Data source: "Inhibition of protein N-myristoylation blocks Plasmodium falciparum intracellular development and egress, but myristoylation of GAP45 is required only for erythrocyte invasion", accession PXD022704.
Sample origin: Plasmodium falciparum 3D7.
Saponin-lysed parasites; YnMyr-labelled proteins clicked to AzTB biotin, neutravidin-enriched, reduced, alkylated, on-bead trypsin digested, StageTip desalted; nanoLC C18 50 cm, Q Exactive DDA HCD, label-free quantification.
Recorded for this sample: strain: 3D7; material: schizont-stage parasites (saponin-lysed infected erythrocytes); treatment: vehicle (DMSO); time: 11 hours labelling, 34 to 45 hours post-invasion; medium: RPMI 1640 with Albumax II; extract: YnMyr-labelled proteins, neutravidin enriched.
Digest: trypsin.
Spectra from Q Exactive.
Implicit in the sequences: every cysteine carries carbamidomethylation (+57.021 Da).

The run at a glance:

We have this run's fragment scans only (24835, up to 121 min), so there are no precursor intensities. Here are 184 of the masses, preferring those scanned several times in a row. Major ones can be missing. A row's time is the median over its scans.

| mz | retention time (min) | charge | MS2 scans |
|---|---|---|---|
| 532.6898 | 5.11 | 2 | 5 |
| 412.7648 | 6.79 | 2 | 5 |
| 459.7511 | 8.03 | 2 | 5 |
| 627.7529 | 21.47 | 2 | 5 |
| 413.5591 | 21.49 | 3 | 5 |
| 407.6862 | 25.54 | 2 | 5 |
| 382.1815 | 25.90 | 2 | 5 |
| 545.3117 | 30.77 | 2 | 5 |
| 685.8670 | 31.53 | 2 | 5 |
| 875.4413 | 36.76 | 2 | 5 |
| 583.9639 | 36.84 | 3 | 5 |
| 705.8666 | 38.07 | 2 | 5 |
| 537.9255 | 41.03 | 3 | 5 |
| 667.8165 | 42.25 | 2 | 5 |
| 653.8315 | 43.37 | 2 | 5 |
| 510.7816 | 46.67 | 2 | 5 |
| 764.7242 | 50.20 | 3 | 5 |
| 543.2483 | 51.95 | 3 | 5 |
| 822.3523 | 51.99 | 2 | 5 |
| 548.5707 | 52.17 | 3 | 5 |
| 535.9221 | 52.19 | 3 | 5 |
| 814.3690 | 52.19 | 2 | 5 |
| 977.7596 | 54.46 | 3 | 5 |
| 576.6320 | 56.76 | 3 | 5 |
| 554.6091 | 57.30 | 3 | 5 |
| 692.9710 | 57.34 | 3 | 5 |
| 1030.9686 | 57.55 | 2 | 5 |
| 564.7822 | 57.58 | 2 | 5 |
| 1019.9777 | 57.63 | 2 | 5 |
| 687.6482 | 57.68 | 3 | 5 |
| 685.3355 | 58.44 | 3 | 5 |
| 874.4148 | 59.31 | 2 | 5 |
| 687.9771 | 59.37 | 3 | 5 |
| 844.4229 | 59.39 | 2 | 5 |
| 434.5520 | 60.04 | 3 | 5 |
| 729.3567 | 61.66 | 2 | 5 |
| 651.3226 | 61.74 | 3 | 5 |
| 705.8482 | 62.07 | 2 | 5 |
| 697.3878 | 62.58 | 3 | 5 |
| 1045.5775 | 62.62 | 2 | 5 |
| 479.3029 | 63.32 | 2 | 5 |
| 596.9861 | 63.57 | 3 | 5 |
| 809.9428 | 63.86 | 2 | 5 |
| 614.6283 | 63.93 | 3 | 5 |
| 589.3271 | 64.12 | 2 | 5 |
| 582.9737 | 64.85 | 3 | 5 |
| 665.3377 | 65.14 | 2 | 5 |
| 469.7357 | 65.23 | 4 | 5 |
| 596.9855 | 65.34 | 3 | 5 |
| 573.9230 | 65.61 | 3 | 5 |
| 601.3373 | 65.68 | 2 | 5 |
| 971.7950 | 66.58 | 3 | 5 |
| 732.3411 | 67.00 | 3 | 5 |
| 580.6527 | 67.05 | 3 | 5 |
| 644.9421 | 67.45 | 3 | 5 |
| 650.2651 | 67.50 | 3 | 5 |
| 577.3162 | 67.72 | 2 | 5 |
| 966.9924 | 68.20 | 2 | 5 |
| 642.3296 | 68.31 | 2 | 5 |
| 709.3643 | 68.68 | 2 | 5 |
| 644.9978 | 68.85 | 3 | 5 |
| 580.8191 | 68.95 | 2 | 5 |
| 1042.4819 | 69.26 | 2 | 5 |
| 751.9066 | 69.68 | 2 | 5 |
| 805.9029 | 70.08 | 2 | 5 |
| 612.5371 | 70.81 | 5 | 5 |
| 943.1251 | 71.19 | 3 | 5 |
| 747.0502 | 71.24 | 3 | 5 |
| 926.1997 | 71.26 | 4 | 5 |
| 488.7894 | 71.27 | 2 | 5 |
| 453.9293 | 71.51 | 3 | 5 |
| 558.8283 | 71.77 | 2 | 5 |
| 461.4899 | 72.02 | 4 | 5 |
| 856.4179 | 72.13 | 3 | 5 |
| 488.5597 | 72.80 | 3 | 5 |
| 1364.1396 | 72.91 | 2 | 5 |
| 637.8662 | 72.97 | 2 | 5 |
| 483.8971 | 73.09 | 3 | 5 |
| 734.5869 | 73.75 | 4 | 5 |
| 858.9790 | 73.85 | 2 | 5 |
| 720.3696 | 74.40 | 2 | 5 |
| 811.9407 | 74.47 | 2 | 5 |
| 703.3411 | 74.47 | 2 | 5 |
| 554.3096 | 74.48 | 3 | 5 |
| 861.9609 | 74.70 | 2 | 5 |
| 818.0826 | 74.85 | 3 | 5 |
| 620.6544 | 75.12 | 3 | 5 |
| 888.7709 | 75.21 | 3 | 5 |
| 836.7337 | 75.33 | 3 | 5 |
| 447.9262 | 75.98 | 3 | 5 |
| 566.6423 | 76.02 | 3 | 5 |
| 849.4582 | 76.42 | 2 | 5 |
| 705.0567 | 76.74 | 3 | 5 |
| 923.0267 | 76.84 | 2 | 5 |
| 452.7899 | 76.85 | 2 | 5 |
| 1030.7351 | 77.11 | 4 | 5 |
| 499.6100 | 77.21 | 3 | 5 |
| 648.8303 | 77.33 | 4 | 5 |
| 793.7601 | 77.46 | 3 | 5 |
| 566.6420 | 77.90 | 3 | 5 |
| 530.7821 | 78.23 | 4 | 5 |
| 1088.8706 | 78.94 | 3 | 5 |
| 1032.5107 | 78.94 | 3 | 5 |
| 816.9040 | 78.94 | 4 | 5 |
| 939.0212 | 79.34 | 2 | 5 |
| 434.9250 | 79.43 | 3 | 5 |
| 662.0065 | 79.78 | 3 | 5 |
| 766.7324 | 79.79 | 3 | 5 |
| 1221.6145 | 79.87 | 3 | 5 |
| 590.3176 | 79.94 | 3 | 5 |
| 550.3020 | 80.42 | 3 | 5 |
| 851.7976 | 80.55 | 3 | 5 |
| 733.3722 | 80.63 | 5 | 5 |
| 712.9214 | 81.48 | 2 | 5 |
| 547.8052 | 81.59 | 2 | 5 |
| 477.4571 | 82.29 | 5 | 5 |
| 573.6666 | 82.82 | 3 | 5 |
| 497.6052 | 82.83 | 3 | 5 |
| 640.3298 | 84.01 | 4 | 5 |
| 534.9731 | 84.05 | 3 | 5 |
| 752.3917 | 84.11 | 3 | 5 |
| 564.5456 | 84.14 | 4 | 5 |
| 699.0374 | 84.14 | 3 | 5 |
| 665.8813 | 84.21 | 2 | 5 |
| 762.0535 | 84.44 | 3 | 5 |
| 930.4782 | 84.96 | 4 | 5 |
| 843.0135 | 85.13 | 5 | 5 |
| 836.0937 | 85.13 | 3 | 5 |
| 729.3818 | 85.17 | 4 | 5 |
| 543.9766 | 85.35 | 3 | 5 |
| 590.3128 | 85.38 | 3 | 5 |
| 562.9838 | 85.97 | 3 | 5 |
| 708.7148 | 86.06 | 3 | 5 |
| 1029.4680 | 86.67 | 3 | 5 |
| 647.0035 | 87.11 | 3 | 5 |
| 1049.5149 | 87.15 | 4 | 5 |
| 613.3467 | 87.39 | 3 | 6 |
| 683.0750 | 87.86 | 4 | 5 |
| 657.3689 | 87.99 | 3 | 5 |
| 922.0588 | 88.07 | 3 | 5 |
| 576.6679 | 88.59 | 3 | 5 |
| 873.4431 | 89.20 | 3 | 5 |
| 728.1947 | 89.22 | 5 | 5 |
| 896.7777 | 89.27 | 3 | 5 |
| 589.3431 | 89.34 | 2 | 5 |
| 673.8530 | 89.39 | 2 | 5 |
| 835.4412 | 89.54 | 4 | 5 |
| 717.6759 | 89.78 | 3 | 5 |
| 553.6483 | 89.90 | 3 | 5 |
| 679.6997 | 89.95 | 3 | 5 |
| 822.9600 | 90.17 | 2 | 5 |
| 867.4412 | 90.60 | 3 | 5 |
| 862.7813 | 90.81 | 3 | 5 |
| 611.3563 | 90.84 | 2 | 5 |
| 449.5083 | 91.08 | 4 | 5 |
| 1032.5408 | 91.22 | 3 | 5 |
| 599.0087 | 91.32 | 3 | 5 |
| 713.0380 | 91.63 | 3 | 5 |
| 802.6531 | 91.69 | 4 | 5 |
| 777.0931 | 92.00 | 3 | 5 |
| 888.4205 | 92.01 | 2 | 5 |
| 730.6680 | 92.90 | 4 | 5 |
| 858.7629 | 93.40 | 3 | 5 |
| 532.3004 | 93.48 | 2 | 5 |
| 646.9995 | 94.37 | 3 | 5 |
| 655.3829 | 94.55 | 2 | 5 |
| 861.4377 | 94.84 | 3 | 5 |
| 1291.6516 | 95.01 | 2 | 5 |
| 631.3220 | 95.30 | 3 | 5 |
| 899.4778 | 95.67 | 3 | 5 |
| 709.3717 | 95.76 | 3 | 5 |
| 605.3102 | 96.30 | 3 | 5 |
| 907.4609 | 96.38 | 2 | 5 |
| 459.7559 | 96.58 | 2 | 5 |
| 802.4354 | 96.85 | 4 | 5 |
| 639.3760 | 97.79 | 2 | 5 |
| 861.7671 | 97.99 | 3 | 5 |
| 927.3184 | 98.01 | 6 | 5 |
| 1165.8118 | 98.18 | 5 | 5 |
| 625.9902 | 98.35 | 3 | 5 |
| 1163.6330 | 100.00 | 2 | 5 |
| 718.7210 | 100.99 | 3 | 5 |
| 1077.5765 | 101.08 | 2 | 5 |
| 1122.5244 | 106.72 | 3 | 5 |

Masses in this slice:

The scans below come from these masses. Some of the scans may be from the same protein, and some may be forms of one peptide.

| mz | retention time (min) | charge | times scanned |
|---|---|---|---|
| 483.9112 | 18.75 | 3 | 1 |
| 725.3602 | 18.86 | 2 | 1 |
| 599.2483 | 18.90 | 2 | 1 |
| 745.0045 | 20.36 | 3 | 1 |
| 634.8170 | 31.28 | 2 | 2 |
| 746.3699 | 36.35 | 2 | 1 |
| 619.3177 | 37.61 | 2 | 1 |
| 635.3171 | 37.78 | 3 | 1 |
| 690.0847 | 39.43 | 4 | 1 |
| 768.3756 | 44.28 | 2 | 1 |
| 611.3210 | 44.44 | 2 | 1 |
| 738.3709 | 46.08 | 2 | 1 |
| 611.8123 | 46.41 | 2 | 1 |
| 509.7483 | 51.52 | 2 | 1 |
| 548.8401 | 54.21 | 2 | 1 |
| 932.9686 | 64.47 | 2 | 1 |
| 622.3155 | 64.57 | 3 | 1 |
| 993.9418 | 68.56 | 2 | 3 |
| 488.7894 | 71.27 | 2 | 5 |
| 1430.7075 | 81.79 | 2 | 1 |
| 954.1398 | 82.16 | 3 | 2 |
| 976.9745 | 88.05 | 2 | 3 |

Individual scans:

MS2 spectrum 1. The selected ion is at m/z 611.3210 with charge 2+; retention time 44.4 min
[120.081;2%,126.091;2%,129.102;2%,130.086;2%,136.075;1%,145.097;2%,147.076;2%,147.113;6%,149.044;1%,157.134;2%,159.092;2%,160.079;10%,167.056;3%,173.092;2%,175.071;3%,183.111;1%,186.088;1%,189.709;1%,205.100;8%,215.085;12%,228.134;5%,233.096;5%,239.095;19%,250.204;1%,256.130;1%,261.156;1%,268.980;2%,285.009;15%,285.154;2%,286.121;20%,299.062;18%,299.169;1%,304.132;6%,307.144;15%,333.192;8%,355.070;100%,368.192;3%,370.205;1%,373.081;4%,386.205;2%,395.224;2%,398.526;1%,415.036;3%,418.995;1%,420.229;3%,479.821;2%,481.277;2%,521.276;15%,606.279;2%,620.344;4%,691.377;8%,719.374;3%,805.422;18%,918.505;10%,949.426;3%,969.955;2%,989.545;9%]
Ions assigned: 147.113 y1+; 307.144 y2+; 420.229 y3+; 521.276 y4+; 620.344 y5+; 691.377 y6+; 805.422 y7+; 918.505 y8+; 989.545 y9+; 233.096 b2+; 304.132 b3+; 129.102 y1-H2O+; 130.086 y1-NH3+; 215.085 b2-H2O+; 286.121 b3-H2O+; 205.100 a2+; 285.154 internal-NAV; 299.169 internal-AIN; 386.205 internal-NAVT
Ranking:
  MTAINAVTICK	almost certain
From: P-type sodium-transporting ATPase4 (ATP4, A0A143ZZK9)

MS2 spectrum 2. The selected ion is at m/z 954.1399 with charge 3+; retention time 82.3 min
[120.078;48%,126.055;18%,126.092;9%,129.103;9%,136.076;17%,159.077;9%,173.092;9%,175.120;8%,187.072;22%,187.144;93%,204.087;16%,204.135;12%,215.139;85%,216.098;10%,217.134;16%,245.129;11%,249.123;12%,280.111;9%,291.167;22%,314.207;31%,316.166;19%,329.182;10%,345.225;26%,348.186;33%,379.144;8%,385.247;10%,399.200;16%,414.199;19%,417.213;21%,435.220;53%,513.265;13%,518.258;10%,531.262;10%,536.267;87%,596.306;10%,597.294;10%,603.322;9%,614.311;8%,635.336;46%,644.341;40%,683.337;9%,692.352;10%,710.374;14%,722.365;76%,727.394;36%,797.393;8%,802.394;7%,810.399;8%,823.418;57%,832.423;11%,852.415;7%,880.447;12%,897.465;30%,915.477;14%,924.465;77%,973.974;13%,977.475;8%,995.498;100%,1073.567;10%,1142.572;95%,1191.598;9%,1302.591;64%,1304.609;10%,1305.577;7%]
Ions assigned: 204.135 y2+; 291.167 y3+; 348.186 y4+; 435.220 y5+; 536.267 y6+; 635.336 y7+; 722.365 y8+; 823.418 y9+; 924.465 y10+; 995.498 y11+; 1142.572 y12+; 1302.591 y13+; 215.139 b2+; 314.207 b3+; 385.247 b4+; 614.311 b6+; 727.394 b7+; 915.477 b9+; 129.103 y1-H2O+; 417.213 y5-H2O+; 518.258 y6-H2O+; 977.475 y11-H2O+; 596.306 b6-H2O+; 597.294 b6-NH3+; 710.374 b7-NH3+; 797.393 b8-NH3+; 897.465 b9-H2O+; 187.144 a2+; 159.077 internal-AD-CO; 173.092 internal-AT; 187.072 internal-AD; 216.098 internal-TN; 217.134 internal-PF-CO; 245.129 internal-PF; 316.166 internal-PFA; 329.182 internal-TNL; 379.144 internal-CFA; 414.199 internal-ADNL; 644.341 internal-PFATNL; 120.078 imm. F
Ranking:
  TIVADNLSTPFATNLCFATTSVTSGSGK	almost certain
From: P-type sodium-transporting ATPase4 (ATP4, A0A143ZZK9)

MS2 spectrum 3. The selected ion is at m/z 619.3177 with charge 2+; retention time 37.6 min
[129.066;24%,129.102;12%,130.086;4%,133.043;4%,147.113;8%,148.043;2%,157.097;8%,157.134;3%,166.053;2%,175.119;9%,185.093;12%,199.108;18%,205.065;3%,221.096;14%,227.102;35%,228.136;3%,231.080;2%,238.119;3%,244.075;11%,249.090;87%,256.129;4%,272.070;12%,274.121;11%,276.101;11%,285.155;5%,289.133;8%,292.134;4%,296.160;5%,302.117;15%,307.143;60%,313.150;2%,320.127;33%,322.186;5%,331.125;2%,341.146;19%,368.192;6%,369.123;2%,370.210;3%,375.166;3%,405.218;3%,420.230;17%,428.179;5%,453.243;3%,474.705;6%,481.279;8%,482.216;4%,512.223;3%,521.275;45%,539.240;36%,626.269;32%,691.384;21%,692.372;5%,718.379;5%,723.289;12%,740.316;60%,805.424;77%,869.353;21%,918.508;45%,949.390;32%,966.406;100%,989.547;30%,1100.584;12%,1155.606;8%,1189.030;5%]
Compared with scan 1, this peptide measures about 15.99 Da heavier. Shared peaks include scan 1's y1+, y2+, y3+, y4+, y6+, y7+, y8+ and y9+. Moved by the same mass: that scan's b2+ to 249.090, b3+ to 320.127.
Ions assigned: 147.113 y1+; 307.143 y2+; 420.230 y3+; 521.275 y4+; 691.384 y6+; 805.424 y7+; 918.508 y8+; 989.547 y9+; 249.090 b2+; 320.127 b3+; 129.102 y1-H2O+; 130.086 y1-NH3+; 289.133 y2-H2O+; 185.093 b2-CH4SO+; 231.080 b2-H2O+; 256.129 b3-CH4SO+; 302.117 b3-H2O+; 221.096 a2+; 292.134 a3+; 228.136 internal-IN; 274.121 internal-IC; 285.155 internal-NAV; 370.210 internal-AINA; 133.043 imm. C(cam)
Ranking:
  M[Oxidation]TAINAVTICK	almost certain
From: P-type sodium-transporting ATPase4 (ATP4, A0A143ZZK9)

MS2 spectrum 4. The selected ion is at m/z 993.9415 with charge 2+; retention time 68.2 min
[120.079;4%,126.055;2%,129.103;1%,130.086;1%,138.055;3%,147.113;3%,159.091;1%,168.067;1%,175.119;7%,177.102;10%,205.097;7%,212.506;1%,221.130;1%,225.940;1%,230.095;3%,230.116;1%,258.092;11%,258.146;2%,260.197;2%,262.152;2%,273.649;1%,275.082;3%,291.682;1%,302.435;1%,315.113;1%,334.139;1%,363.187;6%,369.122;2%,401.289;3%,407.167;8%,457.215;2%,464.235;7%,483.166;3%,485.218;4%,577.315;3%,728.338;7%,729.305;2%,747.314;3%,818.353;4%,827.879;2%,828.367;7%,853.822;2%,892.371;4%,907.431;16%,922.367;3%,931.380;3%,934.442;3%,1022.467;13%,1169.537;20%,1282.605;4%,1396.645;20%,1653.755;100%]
Ions assigned: 147.113 y1+; 363.187 y3+; 464.235 y4+; 577.315 y5+; 907.431 y8+; 1022.467 y9+; 1169.537 y10+; 1282.605 y11+; 1396.645 y13+; 1653.755 y15+; 205.097 b2+; 334.139 b3+; 818.353 b8+; 129.103 y1-H2O+; 130.086 y1-NH3+; 258.146 y2-H2O+; 177.102 a2+; 230.095 internal-PC-CO; 258.092 internal-PC; 275.082 internal-CGG; 315.113 internal-PCG; 485.218 internal-PCGGL; 120.079 imm. F
Ranking:
  GFEPCGGLFDSNELTSEK	almost certain
From: P-type sodium-transporting ATPase4 (ATP4, A0A143ZZK9)

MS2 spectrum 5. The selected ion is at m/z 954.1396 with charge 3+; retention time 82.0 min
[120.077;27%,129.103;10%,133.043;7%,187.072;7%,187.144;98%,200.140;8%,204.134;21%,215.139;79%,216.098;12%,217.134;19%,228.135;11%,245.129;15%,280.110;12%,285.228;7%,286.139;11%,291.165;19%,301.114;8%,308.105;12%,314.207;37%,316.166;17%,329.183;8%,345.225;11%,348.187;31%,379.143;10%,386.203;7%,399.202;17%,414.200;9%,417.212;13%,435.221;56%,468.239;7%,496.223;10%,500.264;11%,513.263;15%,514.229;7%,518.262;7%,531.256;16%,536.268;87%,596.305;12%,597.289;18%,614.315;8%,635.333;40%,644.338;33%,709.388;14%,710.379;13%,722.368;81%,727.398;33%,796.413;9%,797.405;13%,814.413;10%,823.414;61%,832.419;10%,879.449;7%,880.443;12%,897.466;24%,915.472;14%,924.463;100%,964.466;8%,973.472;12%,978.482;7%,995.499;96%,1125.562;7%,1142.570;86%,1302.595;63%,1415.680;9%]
Same precursor as scan 2 and at about the same time. Shared peaks include scan 2's y6+, y7+, y8+, y9+, y10+, y11+, y12+ and y13+.
Ions assigned: 204.134 y2+; 291.165 y3+; 348.187 y4+; 435.221 y5+; 536.268 y6+; 635.333 y7+; 722.368 y8+; 823.414 y9+; 924.463 y10+; 995.499 y11+; 1142.570 y12+; 1302.595 y13+; 1415.680 y14+; 973.472 y19++; 215.139 b2+; 314.207 b3+; 614.315 b6+; 727.398 b7+; 915.472 b9+; 129.103 y1-H2O+; 417.212 y5-H2O+; 518.262 y6-H2O+; 978.482 y11-NH3+; 964.466 y19-H2O++; 596.305 b6-H2O+; 597.289 b6-NH3+; 709.388 b7-H2O+; 710.379 b7-NH3+; 796.413 b8-H2O+; 797.405 b8-NH3+; 897.466 b9-H2O+; 187.144 a2+; 187.072 internal-AD; 200.140 internal-NL-CO; 216.098 internal-TN; 217.134 internal-PF-CO; 228.135 internal-NL; 245.129 internal-PF; 280.110 internal-CF-CO; 286.139 internal-VAD; 301.114 internal-ADN; 308.105 internal-CF; 316.166 internal-PFA; 329.183 internal-TNL; 379.143 internal-CFA; 414.200 internal-ADNL; 531.256 internal-PFATN; 644.338 internal-PFATNL; 133.043 imm. C(cam)
Ranking:
  TIVADNLSTPFATNLCFATTSVTSGSGK	almost certain
From: P-type sodium-transporting ATPase4 (ATP4, A0A143ZZK9)

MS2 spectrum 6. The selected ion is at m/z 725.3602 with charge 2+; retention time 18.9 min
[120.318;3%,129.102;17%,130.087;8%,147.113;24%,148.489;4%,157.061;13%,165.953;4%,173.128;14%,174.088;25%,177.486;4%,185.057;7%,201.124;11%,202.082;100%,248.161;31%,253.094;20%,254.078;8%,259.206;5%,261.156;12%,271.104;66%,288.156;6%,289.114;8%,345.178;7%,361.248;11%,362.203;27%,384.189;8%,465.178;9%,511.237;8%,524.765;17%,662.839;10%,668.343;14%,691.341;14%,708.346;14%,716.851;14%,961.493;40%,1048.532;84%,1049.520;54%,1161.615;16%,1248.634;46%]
Ions assigned: 147.113 y1+; 248.161 y2+; 361.248 y3+; 961.493 y8+; 1048.532 y9+; 524.765 y9++; 1161.615 y10+; 1248.634 y11+; 668.343 y12++; 202.082 b2+; 289.114 b3+; 129.102 y1-H2O+; 130.087 y1-NH3+; 185.057 b2-NH3+; 271.104 b3-H2O+; 384.189 b4-H2O+; 174.088 a2+; 716.851 p-NH3++; 173.128 internal-SL-CO; 201.124 internal-SL; 288.156 internal-SSL
Ranking:
  NSSLSDENNKLTK	almost certain
From: P-type sodium-transporting ATPase4 (ATP4, A0A143ZZK9)

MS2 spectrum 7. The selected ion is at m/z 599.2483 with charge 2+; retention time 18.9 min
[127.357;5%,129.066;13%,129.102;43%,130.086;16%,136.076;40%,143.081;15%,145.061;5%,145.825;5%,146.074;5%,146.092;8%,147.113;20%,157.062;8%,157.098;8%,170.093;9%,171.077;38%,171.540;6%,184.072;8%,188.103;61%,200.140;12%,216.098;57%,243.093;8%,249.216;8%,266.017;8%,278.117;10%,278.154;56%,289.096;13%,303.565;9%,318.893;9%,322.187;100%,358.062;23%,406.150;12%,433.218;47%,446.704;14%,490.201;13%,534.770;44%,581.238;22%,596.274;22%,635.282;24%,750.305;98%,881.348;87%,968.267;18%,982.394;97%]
Ions assigned: 147.113 y1+; 278.154 y2+; 635.282 y5+; 750.305 y6+; 881.348 y7+; 982.394 y8+; 216.098 b2+; 129.102 y1-H2O+; 130.086 y1-NH3+; 490.201 y4-NH3+; 188.103 a2+
Ranking:
  NTTMDQNDMK	almost certain
From: P-type sodium-transporting ATPase4 (ATP4, A0A143ZZK9)

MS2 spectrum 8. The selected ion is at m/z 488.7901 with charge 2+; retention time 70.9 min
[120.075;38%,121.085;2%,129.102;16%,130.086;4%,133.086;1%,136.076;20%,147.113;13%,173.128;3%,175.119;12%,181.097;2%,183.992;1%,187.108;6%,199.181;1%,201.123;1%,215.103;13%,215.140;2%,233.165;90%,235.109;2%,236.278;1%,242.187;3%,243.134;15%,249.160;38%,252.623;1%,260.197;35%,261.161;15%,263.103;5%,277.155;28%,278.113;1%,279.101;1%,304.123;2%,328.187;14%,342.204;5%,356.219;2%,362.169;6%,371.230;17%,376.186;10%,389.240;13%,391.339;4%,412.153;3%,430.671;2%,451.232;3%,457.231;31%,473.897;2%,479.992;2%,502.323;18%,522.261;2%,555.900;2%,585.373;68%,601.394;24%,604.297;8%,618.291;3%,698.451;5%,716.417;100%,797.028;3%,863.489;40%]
Ions assigned: 147.113 y1+; 260.197 y2+; 389.240 y3+; 502.323 y4+; 601.394 y5+; 716.417 y6+; 863.489 y7+; 261.161 b2+; 376.186 b3+; 129.102 y1-H2O+; 130.086 y1-NH3+; 242.187 y2-H2O+; 371.230 y3-H2O+; 233.165 a2+; 187.108 internal-DV-CO; 215.103 internal-DV; 215.140 internal-IE-CO; 235.109 internal-FD-CO; 243.134 internal-IE; 263.103 internal-FD; 328.187 internal-DVI; 342.204 internal-VIE; 356.219 internal-IEL; 362.169 internal-FDV; 457.231 internal-DVIE
Ranking:
  LFDVIELK	almost certain
From: P-type sodium-transporting ATPase4 (ATP4, A0A143ZZK9)

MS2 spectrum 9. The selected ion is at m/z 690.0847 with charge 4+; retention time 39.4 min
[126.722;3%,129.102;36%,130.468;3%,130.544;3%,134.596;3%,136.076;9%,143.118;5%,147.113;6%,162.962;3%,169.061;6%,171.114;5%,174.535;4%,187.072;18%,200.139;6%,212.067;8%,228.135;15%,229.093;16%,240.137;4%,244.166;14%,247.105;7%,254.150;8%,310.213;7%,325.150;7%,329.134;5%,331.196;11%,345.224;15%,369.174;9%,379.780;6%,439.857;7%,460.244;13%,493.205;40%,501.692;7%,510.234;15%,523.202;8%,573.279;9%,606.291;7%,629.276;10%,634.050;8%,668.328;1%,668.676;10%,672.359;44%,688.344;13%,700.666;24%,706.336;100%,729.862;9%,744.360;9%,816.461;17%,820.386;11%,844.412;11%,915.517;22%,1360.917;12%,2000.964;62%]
Ions assigned: 147.113 y1+; 244.166 y2+; 331.196 y3+; 460.244 y4+; 688.344 y6+; 816.461 y7+; 915.517 y8+; 672.359 y12++; 729.862 y13++; 844.412 y15++; 706.336 y19+++; 187.072 b2+; 129.102 y1-H2O+; 169.061 b2-H2O+; 510.234 b5-H2O+; 143.118 internal-GL-CO; 171.114 internal-GL; 200.139 internal-LN-CO; 228.135 internal-LN; 229.093 internal-NN
Ranking:
  EGLNNIN[Deamidated]GEKNDDNNSIVKVEESPK	highly likely
From: P-type sodium-transporting ATPase4 (ATP4, A0A143ZZK9)

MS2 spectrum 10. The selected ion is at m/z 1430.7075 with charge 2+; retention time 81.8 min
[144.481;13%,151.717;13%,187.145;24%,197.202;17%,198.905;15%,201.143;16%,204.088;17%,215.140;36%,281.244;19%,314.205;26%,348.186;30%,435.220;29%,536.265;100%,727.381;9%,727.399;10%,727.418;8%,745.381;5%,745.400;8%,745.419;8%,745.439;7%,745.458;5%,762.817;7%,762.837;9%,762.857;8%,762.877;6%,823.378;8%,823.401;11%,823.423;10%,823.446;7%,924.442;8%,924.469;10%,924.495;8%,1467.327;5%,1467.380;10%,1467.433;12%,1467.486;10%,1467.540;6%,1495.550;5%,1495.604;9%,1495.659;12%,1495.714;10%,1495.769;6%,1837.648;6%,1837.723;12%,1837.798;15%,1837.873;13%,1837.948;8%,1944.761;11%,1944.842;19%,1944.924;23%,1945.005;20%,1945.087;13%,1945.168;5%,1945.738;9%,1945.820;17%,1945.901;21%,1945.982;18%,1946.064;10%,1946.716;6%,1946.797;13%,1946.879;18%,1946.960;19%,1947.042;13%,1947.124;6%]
Same neutral mass as scan 2, in a different charge state. The peaks in common include scan 2's b2+, b3+, b7+, y4+, y5+, y6+, y9+ and y10+.
Ions assigned: 348.186 y4+; 435.220 y5+; 536.265 y6+; 823.423 y9+; 924.469 y10+; 1945.901 y19+; 215.140 b2+; 314.205 b3+; 727.399 b7+; 187.145 a2+
Ranking:
  TIVADNLSTPFATNLCFATTSVTSGSGK	highly likely
From: P-type sodium-transporting ATPase4 (ATP4, A0A143ZZK9)

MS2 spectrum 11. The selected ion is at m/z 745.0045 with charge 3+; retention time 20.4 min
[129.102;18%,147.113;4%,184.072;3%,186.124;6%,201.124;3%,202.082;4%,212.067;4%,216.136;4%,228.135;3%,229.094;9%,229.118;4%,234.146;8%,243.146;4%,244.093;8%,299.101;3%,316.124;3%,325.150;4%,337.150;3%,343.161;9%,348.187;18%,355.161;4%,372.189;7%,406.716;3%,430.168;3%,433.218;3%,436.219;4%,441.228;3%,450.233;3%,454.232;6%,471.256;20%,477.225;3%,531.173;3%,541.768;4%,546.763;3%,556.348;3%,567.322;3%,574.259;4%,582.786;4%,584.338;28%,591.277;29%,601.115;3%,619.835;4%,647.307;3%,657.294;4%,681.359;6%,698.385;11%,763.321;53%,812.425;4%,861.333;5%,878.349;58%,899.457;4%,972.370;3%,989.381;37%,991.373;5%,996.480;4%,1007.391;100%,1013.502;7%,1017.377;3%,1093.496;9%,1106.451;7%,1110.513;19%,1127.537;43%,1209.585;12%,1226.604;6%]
Ions assigned: 147.113 y1+; 234.146 y2+; 348.187 y3+; 477.225 y4+; 591.277 y5+; 763.321 y7+; 878.349 y8+; 1007.391 y9+; 1106.451 y10+; 243.146 b2+; 372.189 b3+; 471.256 b4+; 584.338 b5+; 698.385 b6+; 812.425 b7+; 406.716 b7++; 899.457 b8+; 450.233 b8++; 1013.502 b9+; 1127.537 b10+; 1226.604 b11+; 129.102 y1-H2O+; 216.136 y2-H2O+; 861.333 y8-NH3+; 989.381 y9-H2O+; 355.161 b3-NH3+; 454.232 b4-NH3+; 567.322 b5-NH3+; 681.359 b6-NH3+; 441.228 b8-H2O++; 996.480 b9-NH3+; 1110.513 b10-NH3+; 1209.585 b11-NH3+; 556.348 a5+; 184.072 internal-NS-H2O; 201.124 internal-EV-CO; 202.082 internal-NS; 228.135 internal-LN; 229.094 internal-NN; 229.118 internal-EV; 244.093 internal-NE; 316.124 internal-NNS; 325.150 internal-NEV-H2O; 343.161 internal-NEV; 430.168 internal-NNSN
Ranking:
  KNEVLNNSNNVEDGDNENSK	almost certain
From: P-type sodium-transporting ATPase4 (ATP4, A0A143ZZK9)

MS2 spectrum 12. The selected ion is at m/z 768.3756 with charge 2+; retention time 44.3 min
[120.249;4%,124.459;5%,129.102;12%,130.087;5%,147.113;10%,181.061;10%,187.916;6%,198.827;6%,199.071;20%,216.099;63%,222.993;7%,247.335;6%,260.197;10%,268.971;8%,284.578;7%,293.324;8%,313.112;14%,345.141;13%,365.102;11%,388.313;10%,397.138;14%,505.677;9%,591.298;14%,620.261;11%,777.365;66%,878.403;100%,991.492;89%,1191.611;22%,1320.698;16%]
Ions assigned: 147.113 y1+; 260.197 y2+; 591.298 y5+; 777.365 y7+; 878.403 y8+; 991.492 y9+; 1191.611 y11+; 216.099 b2+; 345.141 b3+; 129.102 y1-H2O+; 130.087 y1-NH3+; 199.071 b2-NH3+
Ranking:
  TNESLLTGESEDIK	almost certain
From: P-type sodium-transporting ATPase4 (ATP4, A0A143ZZK9)

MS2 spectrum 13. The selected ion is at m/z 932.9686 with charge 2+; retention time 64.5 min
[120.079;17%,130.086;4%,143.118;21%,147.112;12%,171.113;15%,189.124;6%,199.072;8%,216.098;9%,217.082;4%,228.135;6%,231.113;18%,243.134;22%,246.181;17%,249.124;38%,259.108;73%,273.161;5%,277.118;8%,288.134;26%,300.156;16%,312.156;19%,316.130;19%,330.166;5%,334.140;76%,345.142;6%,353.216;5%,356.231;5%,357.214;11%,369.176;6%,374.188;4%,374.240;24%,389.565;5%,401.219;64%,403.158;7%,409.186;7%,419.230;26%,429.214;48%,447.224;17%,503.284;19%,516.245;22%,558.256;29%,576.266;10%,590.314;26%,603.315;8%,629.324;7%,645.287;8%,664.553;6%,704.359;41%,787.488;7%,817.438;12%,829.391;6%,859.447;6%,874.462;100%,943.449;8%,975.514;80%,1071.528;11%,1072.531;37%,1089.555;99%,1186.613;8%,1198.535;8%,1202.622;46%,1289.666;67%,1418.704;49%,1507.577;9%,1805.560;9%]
Ions assigned: 147.112 y1+; 246.181 y2+; 374.240 y3+; 503.284 y4+; 590.314 y5+; 704.359 y6+; 817.438 y7+; 874.462 y8+; 975.514 y9+; 1089.555 y10+; 1202.622 y11+; 1289.666 y12+; 1418.704 y13+; 277.118 b2+; 334.140 b3+; 447.224 b4+; 576.266 b5+; 130.086 y1-NH3+; 356.231 y3-H2O+; 357.214 y3-NH3+; 1071.528 y10-H2O+; 1072.531 y10-NH3+; 859.447 y16-H2O++; 259.108 b2-H2O+; 316.130 b3-H2O+; 429.214 b4-H2O+; 558.256 b5-H2O+; 645.287 b6-H2O+; 249.124 a2+; 419.230 a4+; 143.118 internal-GL-CO; 171.113 internal-GL; 199.072 internal-ES-H2O; 216.098 internal-NT; 217.082 internal-ES; 228.135 internal-IN; 243.134 internal-LE; 300.156 internal-GLE; 312.156 internal-LES-H2O; 330.166 internal-LES; 345.142 internal-SEQ; 120.079 imm. F
Ranking:
  EFGLESINTGLNSEQVK	almost certain
From: P-type sodium-transporting ATPase4 (ATP4, A0A143ZZK9)

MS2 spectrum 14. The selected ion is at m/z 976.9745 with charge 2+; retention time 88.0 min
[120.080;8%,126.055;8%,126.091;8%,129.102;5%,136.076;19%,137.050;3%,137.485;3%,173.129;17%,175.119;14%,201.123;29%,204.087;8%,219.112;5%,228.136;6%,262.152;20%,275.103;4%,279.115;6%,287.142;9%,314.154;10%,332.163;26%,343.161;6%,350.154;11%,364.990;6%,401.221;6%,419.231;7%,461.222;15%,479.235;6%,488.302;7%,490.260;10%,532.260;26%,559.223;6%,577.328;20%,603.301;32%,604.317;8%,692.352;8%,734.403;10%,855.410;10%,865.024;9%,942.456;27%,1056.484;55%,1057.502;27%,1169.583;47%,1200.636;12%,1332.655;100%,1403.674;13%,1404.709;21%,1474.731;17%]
Ions assigned: 175.119 y1+; 262.152 y2+; 577.328 y5+; 692.352 y6+; 855.410 y7+; 942.456 y8+; 1056.484 y9+; 1169.583 y10+; 1332.655 y11+; 1403.674 y12+; 1474.731 y13+; 201.123 b2+; 332.163 b3+; 479.235 b4+; 314.154 b3-H2O+; 461.222 b4-H2O+; 532.260 b5-H2O+; 603.301 b6-H2O+; 173.129 a2+; 219.112 internal-FA; 228.136 internal-LN; 279.115 internal-MF; 350.154 internal-MFA; 419.231 internal-AAYL; 120.080 imm. F; 136.076 imm. Y
Ranking:
  SLMFAAYLNSYDTTLSR	almost certain
From: P-type sodium-transporting ATPase4 (ATP4, A0A143ZZK9)

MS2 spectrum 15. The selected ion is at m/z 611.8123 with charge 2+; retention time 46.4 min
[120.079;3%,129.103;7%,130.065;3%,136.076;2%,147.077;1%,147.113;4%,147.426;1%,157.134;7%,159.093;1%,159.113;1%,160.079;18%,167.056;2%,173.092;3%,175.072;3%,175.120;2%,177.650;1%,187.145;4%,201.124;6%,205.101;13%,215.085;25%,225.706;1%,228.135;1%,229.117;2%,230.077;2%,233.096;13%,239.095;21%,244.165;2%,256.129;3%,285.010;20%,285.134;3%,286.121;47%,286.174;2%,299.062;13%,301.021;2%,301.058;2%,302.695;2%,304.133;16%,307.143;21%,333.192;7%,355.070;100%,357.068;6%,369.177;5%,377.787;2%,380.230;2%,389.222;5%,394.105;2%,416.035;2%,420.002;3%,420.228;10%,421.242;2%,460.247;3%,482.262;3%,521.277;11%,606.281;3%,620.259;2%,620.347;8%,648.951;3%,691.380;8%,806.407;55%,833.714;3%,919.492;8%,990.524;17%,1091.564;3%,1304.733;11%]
Relative to scan 1, this peptide measures about 0.98 Da heavier. Shared peaks include that scan's b2+, b3+, y1+, y2+, y3+, y4+, y5+ and y6+. Shifted by that mass: scan 1's y7+ to 806.407, y8+ to 919.492, y9+ to 990.524.
Ions assigned: 147.113 y1+; 307.143 y2+; 420.228 y3+; 521.277 y4+; 620.347 y5+; 691.380 y6+; 806.407 y7+; 919.492 y8+; 460.247 y8++; 990.524 y9+; 1091.564 y10+; 233.096 b2+; 304.133 b3+; 129.103 y1-H2O+; 215.085 b2-H2O+; 286.121 b3-H2O+; 205.101 a2+; 173.092 internal-TA; 201.124 internal-VT; 229.117 internal-IN[Deamidated]; 286.174 internal-TAI
Ranking:
  MTAIN[Deamidated]AVTICK	almost certain
From: P-type sodium-transporting ATPase4 (ATP4, A0A143ZZK9)

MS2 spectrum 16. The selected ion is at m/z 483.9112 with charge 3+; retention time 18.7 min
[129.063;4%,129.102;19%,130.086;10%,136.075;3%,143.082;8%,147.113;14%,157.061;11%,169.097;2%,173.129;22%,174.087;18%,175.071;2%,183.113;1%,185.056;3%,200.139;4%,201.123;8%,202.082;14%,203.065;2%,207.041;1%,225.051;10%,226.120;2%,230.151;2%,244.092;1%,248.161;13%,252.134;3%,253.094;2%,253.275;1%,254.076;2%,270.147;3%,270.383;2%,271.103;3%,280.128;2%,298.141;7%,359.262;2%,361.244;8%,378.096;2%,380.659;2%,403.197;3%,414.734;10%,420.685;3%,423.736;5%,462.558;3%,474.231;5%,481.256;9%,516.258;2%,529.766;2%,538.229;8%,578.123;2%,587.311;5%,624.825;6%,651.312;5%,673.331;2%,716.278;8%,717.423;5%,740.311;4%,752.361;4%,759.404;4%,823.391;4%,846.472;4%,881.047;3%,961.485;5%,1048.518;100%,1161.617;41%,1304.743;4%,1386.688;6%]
The same neutral mass as scan 6, in a different charge state and at about the same time. Recurring here: that scan's b2+, y1+, y2+, y3+, y8+, y9+ and y10+.
Ions assigned: 147.113 y1+; 248.161 y2+; 361.244 y3+; 717.423 y6+; 846.472 y7+; 423.736 y7++; 961.485 y8+; 481.256 y8++; 1048.518 y9+; 1161.617 y10+; 624.825 y11++; 202.082 b2+; 129.102 y1-H2O+; 130.086 y1-NH3+; 230.151 y2-H2O+; 414.734 y7-H2O++; 516.258 y9-NH3++; 185.056 b2-NH3+; 271.103 b3-H2O+; 716.278 b7-NH3+; 174.087 a2+; 157.061 internal-SS-H2O; 173.129 internal-SL-CO; 175.071 internal-SS; 183.113 internal-SL-H2O; 201.123 internal-SL; 203.065 internal-SD; 244.092 internal-EN
Ranking:
  NSSLSDENNKLTK	almost certain
From: P-type sodium-transporting ATPase4 (ATP4, A0A143ZZK9)

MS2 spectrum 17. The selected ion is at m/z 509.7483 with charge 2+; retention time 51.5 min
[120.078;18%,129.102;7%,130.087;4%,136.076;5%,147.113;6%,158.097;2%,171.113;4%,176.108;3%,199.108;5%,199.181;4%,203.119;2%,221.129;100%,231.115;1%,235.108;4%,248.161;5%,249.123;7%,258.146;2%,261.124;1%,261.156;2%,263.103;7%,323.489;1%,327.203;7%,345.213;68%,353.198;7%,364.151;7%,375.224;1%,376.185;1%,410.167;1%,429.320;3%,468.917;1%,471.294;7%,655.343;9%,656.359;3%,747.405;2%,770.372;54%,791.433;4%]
Ions assigned: 147.113 y1+; 248.161 y2+; 345.213 y3+; 655.343 y5+; 770.372 y6+; 249.123 b2+; 364.151 b3+; 129.102 y1-H2O+; 130.087 y1-NH3+; 327.203 y3-H2O+; 231.115 b2-H2O+; 221.129 a2+; 171.113 internal-PT-CO; 199.108 internal-PT; 235.108 internal-FD-CO; 261.124 internal-YP; 263.103 internal-FD; 120.078 imm. F; 136.076 imm. Y
Ranking:
  TFDFYPTK	almost certain
From: P-type sodium-transporting ATPase4 (ATP4, A0A143ZZK9)

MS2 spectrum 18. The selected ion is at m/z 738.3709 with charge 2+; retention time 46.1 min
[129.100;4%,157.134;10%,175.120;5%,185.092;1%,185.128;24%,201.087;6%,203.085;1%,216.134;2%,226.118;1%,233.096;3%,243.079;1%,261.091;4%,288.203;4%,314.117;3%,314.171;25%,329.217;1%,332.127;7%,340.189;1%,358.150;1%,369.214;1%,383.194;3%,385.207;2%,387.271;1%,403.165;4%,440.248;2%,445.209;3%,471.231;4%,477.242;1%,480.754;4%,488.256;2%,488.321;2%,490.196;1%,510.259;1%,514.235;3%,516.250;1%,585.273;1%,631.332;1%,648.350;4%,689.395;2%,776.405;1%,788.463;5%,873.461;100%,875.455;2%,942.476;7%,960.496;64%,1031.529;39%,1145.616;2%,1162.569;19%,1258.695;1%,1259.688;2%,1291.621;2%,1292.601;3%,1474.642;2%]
Ions assigned: 175.120 y1+; 288.203 y2+; 387.271 y3+; 488.321 y4+; 648.350 y5+; 776.405 y6+; 873.461 y7+; 960.496 y8+; 480.754 y8++; 1031.529 y9+; 1162.569 y10+; 1291.621 y11+; 185.128 b2+; 314.171 b3+; 445.209 b4+; 516.250 b5+; 942.476 y8-H2O+; 585.273 b6-H2O+; 157.134 a2+; 488.256 a5+; 185.092 internal-SP; 201.087 internal-AE; 203.085 internal-MA; 226.118 internal-PQ; 233.096 internal-EM-CO; 243.079 internal-EM-H2O; 261.091 internal-EM; 314.117 internal-AEM-H2O; 332.127 internal-AEM; 403.165 internal-AEMA
Ranking:
  LAEMASPQCTVLR	almost certain
From: P-type sodium-transporting ATPase4 (ATP4, A0A143ZZK9)
Another precursor seems to contribute: SKIDEIVLVGGSTR (2+, m/z 737.42): 216.134 b2+; 329.217 b3+; 477.242 y5+; 689.395 y7+; 788.463 y8+; 1145.616 y11+; 1258.695 y12+

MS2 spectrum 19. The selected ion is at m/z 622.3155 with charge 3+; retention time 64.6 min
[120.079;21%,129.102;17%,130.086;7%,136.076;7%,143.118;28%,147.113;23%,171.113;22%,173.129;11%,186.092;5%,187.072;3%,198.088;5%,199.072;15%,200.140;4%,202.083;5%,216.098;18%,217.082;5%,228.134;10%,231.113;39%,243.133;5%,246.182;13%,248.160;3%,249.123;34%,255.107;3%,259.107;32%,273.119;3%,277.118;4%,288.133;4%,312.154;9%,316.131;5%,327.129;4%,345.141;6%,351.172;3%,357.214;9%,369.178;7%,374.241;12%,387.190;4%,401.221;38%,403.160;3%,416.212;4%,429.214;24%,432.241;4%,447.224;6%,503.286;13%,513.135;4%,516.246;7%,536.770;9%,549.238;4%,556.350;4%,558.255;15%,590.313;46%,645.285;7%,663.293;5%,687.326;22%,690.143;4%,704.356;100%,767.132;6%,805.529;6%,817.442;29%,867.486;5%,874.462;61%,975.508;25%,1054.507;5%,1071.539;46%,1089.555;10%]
The same neutral mass as scan 13, at another charge and at about the same time. The peaks in common include scan 13's y3+, y4+, y5+, y6+, y7+, y8+, y9+ and y10+.
Ions assigned: 147.113 y1+; 246.182 y2+; 374.241 y3+; 503.286 y4+; 590.313 y5+; 704.356 y6+; 817.442 y7+; 874.462 y8+; 975.508 y9+; 1089.555 y10+; 277.118 b2+; 447.224 b4+; 663.293 b6+; 129.102 y1-H2O+; 130.086 y1-NH3+; 357.214 y3-NH3+; 687.326 y6-NH3+; 1071.539 y10-H2O+; 536.770 y10-NH3++; 259.107 b2-H2O+; 316.131 b3-H2O+; 429.214 b4-H2O+; 558.255 b5-H2O+; 645.285 b6-H2O+; 249.123 a2+; 143.118 internal-GL-CO; 171.113 internal-GL; 198.088 internal-NT-H2O; 199.072 internal-ES-H2O; 200.140 internal-IN-CO; 202.083 internal-NS; 216.098 internal-NT; 217.082 internal-ES; 228.134 internal-IN; 243.133 internal-LE; 255.107 internal-NTG-H2O; 273.119 internal-NTG; 327.129 internal-SEQ-H2O; 345.141 internal-SEQ; 387.190 internal-GLES; 416.212 internal-SINT; 120.079 imm. F
Ranking:
  EFGLESINTGLNSEQVK	almost certain
From: P-type sodium-transporting ATPase4 (ATP4, A0A143ZZK9)

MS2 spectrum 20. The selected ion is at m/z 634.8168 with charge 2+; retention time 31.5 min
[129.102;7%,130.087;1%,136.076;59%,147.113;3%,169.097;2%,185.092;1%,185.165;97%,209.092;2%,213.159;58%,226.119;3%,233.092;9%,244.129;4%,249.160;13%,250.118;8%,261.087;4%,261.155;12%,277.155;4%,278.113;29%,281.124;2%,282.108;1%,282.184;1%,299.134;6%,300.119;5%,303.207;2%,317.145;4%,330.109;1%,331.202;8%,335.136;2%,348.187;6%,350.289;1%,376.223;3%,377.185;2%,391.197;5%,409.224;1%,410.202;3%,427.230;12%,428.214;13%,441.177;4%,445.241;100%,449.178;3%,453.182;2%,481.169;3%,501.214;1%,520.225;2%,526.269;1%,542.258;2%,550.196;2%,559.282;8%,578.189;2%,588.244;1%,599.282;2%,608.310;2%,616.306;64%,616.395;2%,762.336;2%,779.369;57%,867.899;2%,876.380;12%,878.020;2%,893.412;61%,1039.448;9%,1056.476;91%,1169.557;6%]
Ions assigned: 147.113 y1+; 261.155 y2+; 348.187 y3+; 445.241 y4+; 559.282 y5+; 616.306 y6+; 779.369 y7+; 893.412 y8+; 1056.476 y9+; 1169.557 y10+; 213.159 b2+; 376.223 b3+; 129.102 y1-H2O+; 130.087 y1-NH3+; 244.129 y2-NH3+; 427.230 y4-H2O+; 428.214 y4-NH3+; 542.258 y5-NH3+; 599.282 y6-NH3+; 762.336 y7-NH3+; 876.380 y8-NH3+; 1039.448 y9-NH3+; 520.225 y9-NH3++; 185.165 a2+; 185.092 internal-PS; 249.160 internal-LY-CO; 250.118 internal-YN-CO; 277.155 internal-LY; 278.113 internal-YN; 281.124 internal-NPS-H2O; 299.134 internal-NPS; 335.136 internal-NYG; 391.197 internal-LYN; 441.177 internal-YNY; 449.178 internal-NYGN; 136.076 imm. Y
Ranking:
  VLYNYGNPSNK	almost certain
From: P-type sodium-transporting ATPase4 (ATP4, A0A143ZZK9)

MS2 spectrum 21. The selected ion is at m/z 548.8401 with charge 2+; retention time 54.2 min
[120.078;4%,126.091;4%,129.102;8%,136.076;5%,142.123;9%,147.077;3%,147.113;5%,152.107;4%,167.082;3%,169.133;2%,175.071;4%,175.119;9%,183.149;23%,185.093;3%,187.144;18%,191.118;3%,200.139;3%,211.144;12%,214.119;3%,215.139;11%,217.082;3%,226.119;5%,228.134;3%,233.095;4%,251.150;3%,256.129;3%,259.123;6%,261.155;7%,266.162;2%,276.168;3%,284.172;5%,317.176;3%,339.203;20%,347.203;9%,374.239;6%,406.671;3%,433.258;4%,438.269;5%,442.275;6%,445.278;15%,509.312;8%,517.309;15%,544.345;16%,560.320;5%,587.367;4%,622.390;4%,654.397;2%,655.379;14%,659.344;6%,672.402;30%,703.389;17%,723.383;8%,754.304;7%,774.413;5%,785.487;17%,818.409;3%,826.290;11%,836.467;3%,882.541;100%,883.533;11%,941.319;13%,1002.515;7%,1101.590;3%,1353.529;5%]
Ions assigned: 147.113 y1+; 261.155 y2+; 374.239 y3+; 445.278 y4+; 544.345 y5+; 672.402 y6+; 785.487 y7+; 882.541 y8+; 215.139 b2+; 129.102 y1-H2O+; 655.379 y6-NH3+; 433.258 y8-NH3++; 187.144 a2+; 183.149 internal-PL-CO; 200.139 internal-QV-CO; 211.144 internal-PL; 228.134 internal-QV; 339.203 internal-PLQ; 438.269 internal-PLQV; 622.390 internal-PLQVAL
Ranking:
  LTPLQVALNK	almost certain
From: P-type sodium-transporting ATPase4 (ATP4, A0A143ZZK9)

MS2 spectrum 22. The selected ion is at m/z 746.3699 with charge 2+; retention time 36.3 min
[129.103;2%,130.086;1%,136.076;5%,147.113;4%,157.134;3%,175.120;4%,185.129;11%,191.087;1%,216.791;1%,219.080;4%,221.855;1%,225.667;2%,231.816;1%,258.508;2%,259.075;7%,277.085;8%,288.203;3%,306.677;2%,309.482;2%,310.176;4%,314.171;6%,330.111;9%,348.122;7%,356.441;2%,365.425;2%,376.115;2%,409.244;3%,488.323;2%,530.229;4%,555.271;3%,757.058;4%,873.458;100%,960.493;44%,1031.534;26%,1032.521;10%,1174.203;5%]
Compared with scan 18, the neutral mass is about 16.00 Da heavier. Recurring here: that scan's b2+, b3+, y1+, y2+, y4+, y7+, y8+ and y9+.
Ions assigned: 175.120 y1+; 288.203 y2+; 488.323 y4+; 873.458 y7+; 960.493 y8+; 1031.534 y9+; 185.129 b2+; 314.171 b3+; 157.134 a2+; 191.087 internal-M[Oxidation]A-CO; 219.080 internal-M[Oxidation]A; 259.075 internal-EM[Oxidation]-H2O; 277.085 internal-EM[Oxidation]; 330.111 internal-AEM[Oxidation]-H2O; 348.122 internal-AEM[Oxidation]
Ranking:
  LAEM[Oxidation]ASPQCTVLR	almost certain
From: P-type sodium-transporting ATPase4 (ATP4, A0A143ZZK9)

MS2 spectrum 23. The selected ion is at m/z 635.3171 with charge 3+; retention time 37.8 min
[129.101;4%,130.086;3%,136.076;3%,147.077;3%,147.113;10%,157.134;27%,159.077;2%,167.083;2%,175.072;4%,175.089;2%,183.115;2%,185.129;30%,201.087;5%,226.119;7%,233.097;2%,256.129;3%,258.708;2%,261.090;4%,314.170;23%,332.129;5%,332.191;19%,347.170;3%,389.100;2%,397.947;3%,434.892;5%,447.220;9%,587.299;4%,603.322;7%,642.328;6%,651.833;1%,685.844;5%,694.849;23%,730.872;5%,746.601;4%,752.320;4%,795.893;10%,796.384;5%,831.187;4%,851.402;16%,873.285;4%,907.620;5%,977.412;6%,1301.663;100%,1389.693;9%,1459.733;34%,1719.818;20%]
Compared with scan 18, this peptide measures about 428.20 Da heavier. Recurring here: scan 18's b2+ and b3+. Shifted by that mass, divided by the ion's charge: scan 18's y1+ to 603.322 (y5+ here), y7+ to 1301.663 (y11+ here), y8++ to 694.849 (y12++ here), y9+ to 1459.733 (y13+ here), y11+ to 1719.818 (y15+ here).
Ions assigned: 147.113 y1+; 332.191 y3+; 447.220 y4+; 603.322 y5+; 1301.663 y11+; 694.849 y12++; 1459.733 y13+; 795.893 y14++; 1719.818 y15+; 185.129 b2+; 314.170 b3+; 129.101 y1-H2O+; 130.086 y1-NH3+; 642.328 y11-H2O++; 685.844 y12-H2O++; 851.402 y15-H2O++; 157.134 a2+; 159.077 internal-AS; 201.087 internal-AE; 226.119 internal-PQ; 233.097 internal-EM-CO; 256.129 internal-ASP; 261.090 internal-EM; 332.129 internal-AEM
Ranking:
  LAEMASPQCTVLRN[Deamidated]GQK	highly likely
From: P-type sodium-transporting ATPase4 (ATP4, A0A143ZZK9)

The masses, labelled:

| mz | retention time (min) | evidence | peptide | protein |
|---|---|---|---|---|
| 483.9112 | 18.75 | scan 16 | NSSLSDENNKLTK | ATP4 |
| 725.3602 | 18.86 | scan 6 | NSSLSDENNKLTK | ATP4 |
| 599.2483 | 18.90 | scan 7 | NTTMDQNDMK | ATP4 |
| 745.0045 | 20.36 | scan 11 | KNEVLNNSNNVEDGDNENSK | ATP4 |
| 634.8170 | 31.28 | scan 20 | VLYNYGNPSNK | ATP4 |
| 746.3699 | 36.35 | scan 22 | LAEM[Oxidation]ASPQCTVLR | ATP4 |
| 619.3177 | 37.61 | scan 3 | M[Oxidation]TAINAVTICK | ATP4 |
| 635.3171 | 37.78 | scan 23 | LAEMASPQCTVLRN[Deamidated]GQK | ATP4 |
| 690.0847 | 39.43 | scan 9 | EGLNNIN[Deamidated]GEKNDDNNSIVKVEESPK | ATP4 |
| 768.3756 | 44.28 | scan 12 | TNESLLTGESEDIK | ATP4 |
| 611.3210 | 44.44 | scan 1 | MTAINAVTICK | ATP4 |
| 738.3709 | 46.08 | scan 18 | LAEMASPQCTVLR | ATP4 |
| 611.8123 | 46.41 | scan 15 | MTAIN[Deamidated]AVTICK | ATP4 |
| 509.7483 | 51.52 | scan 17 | TFDFYPTK | ATP4 |
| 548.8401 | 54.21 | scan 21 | LTPLQVALNK | ATP4 |
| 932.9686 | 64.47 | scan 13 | EFGLESINTGLNSEQVK | ATP4 |
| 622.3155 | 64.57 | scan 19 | EFGLESINTGLNSEQVK | ATP4 |
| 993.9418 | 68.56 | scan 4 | GFEPCGGLFDSNELTSEK | ATP4 |
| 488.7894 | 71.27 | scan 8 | LFDVIELK | ATP4 |
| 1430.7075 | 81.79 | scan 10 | TIVADNLSTPFATNLCFATTSVTSGSGK | ATP4 |
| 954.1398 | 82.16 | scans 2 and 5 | TIVADNLSTPFATNLCFATTSVTSGSGK | ATP4 |
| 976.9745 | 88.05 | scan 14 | SLMFAAYLNSYDTTLSR | ATP4 |

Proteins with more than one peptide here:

- Scans 1, 2, 3, 4, 5, 6, 7, 8, 9, 10, 11, 12, 13, 14, 15, 16, 17, 18, 19, 20, 21, 22 and 23: 16 peptides of P-type sodium-transporting ATPase4 (ATP4, A0A143ZZK9). These scans cover residues 44-53, 62-81, 88-112, 130-146, 225-241, 269-290, 292-319, 347-356, 461-510, 527-537 and 546-562 of its 1264 residues.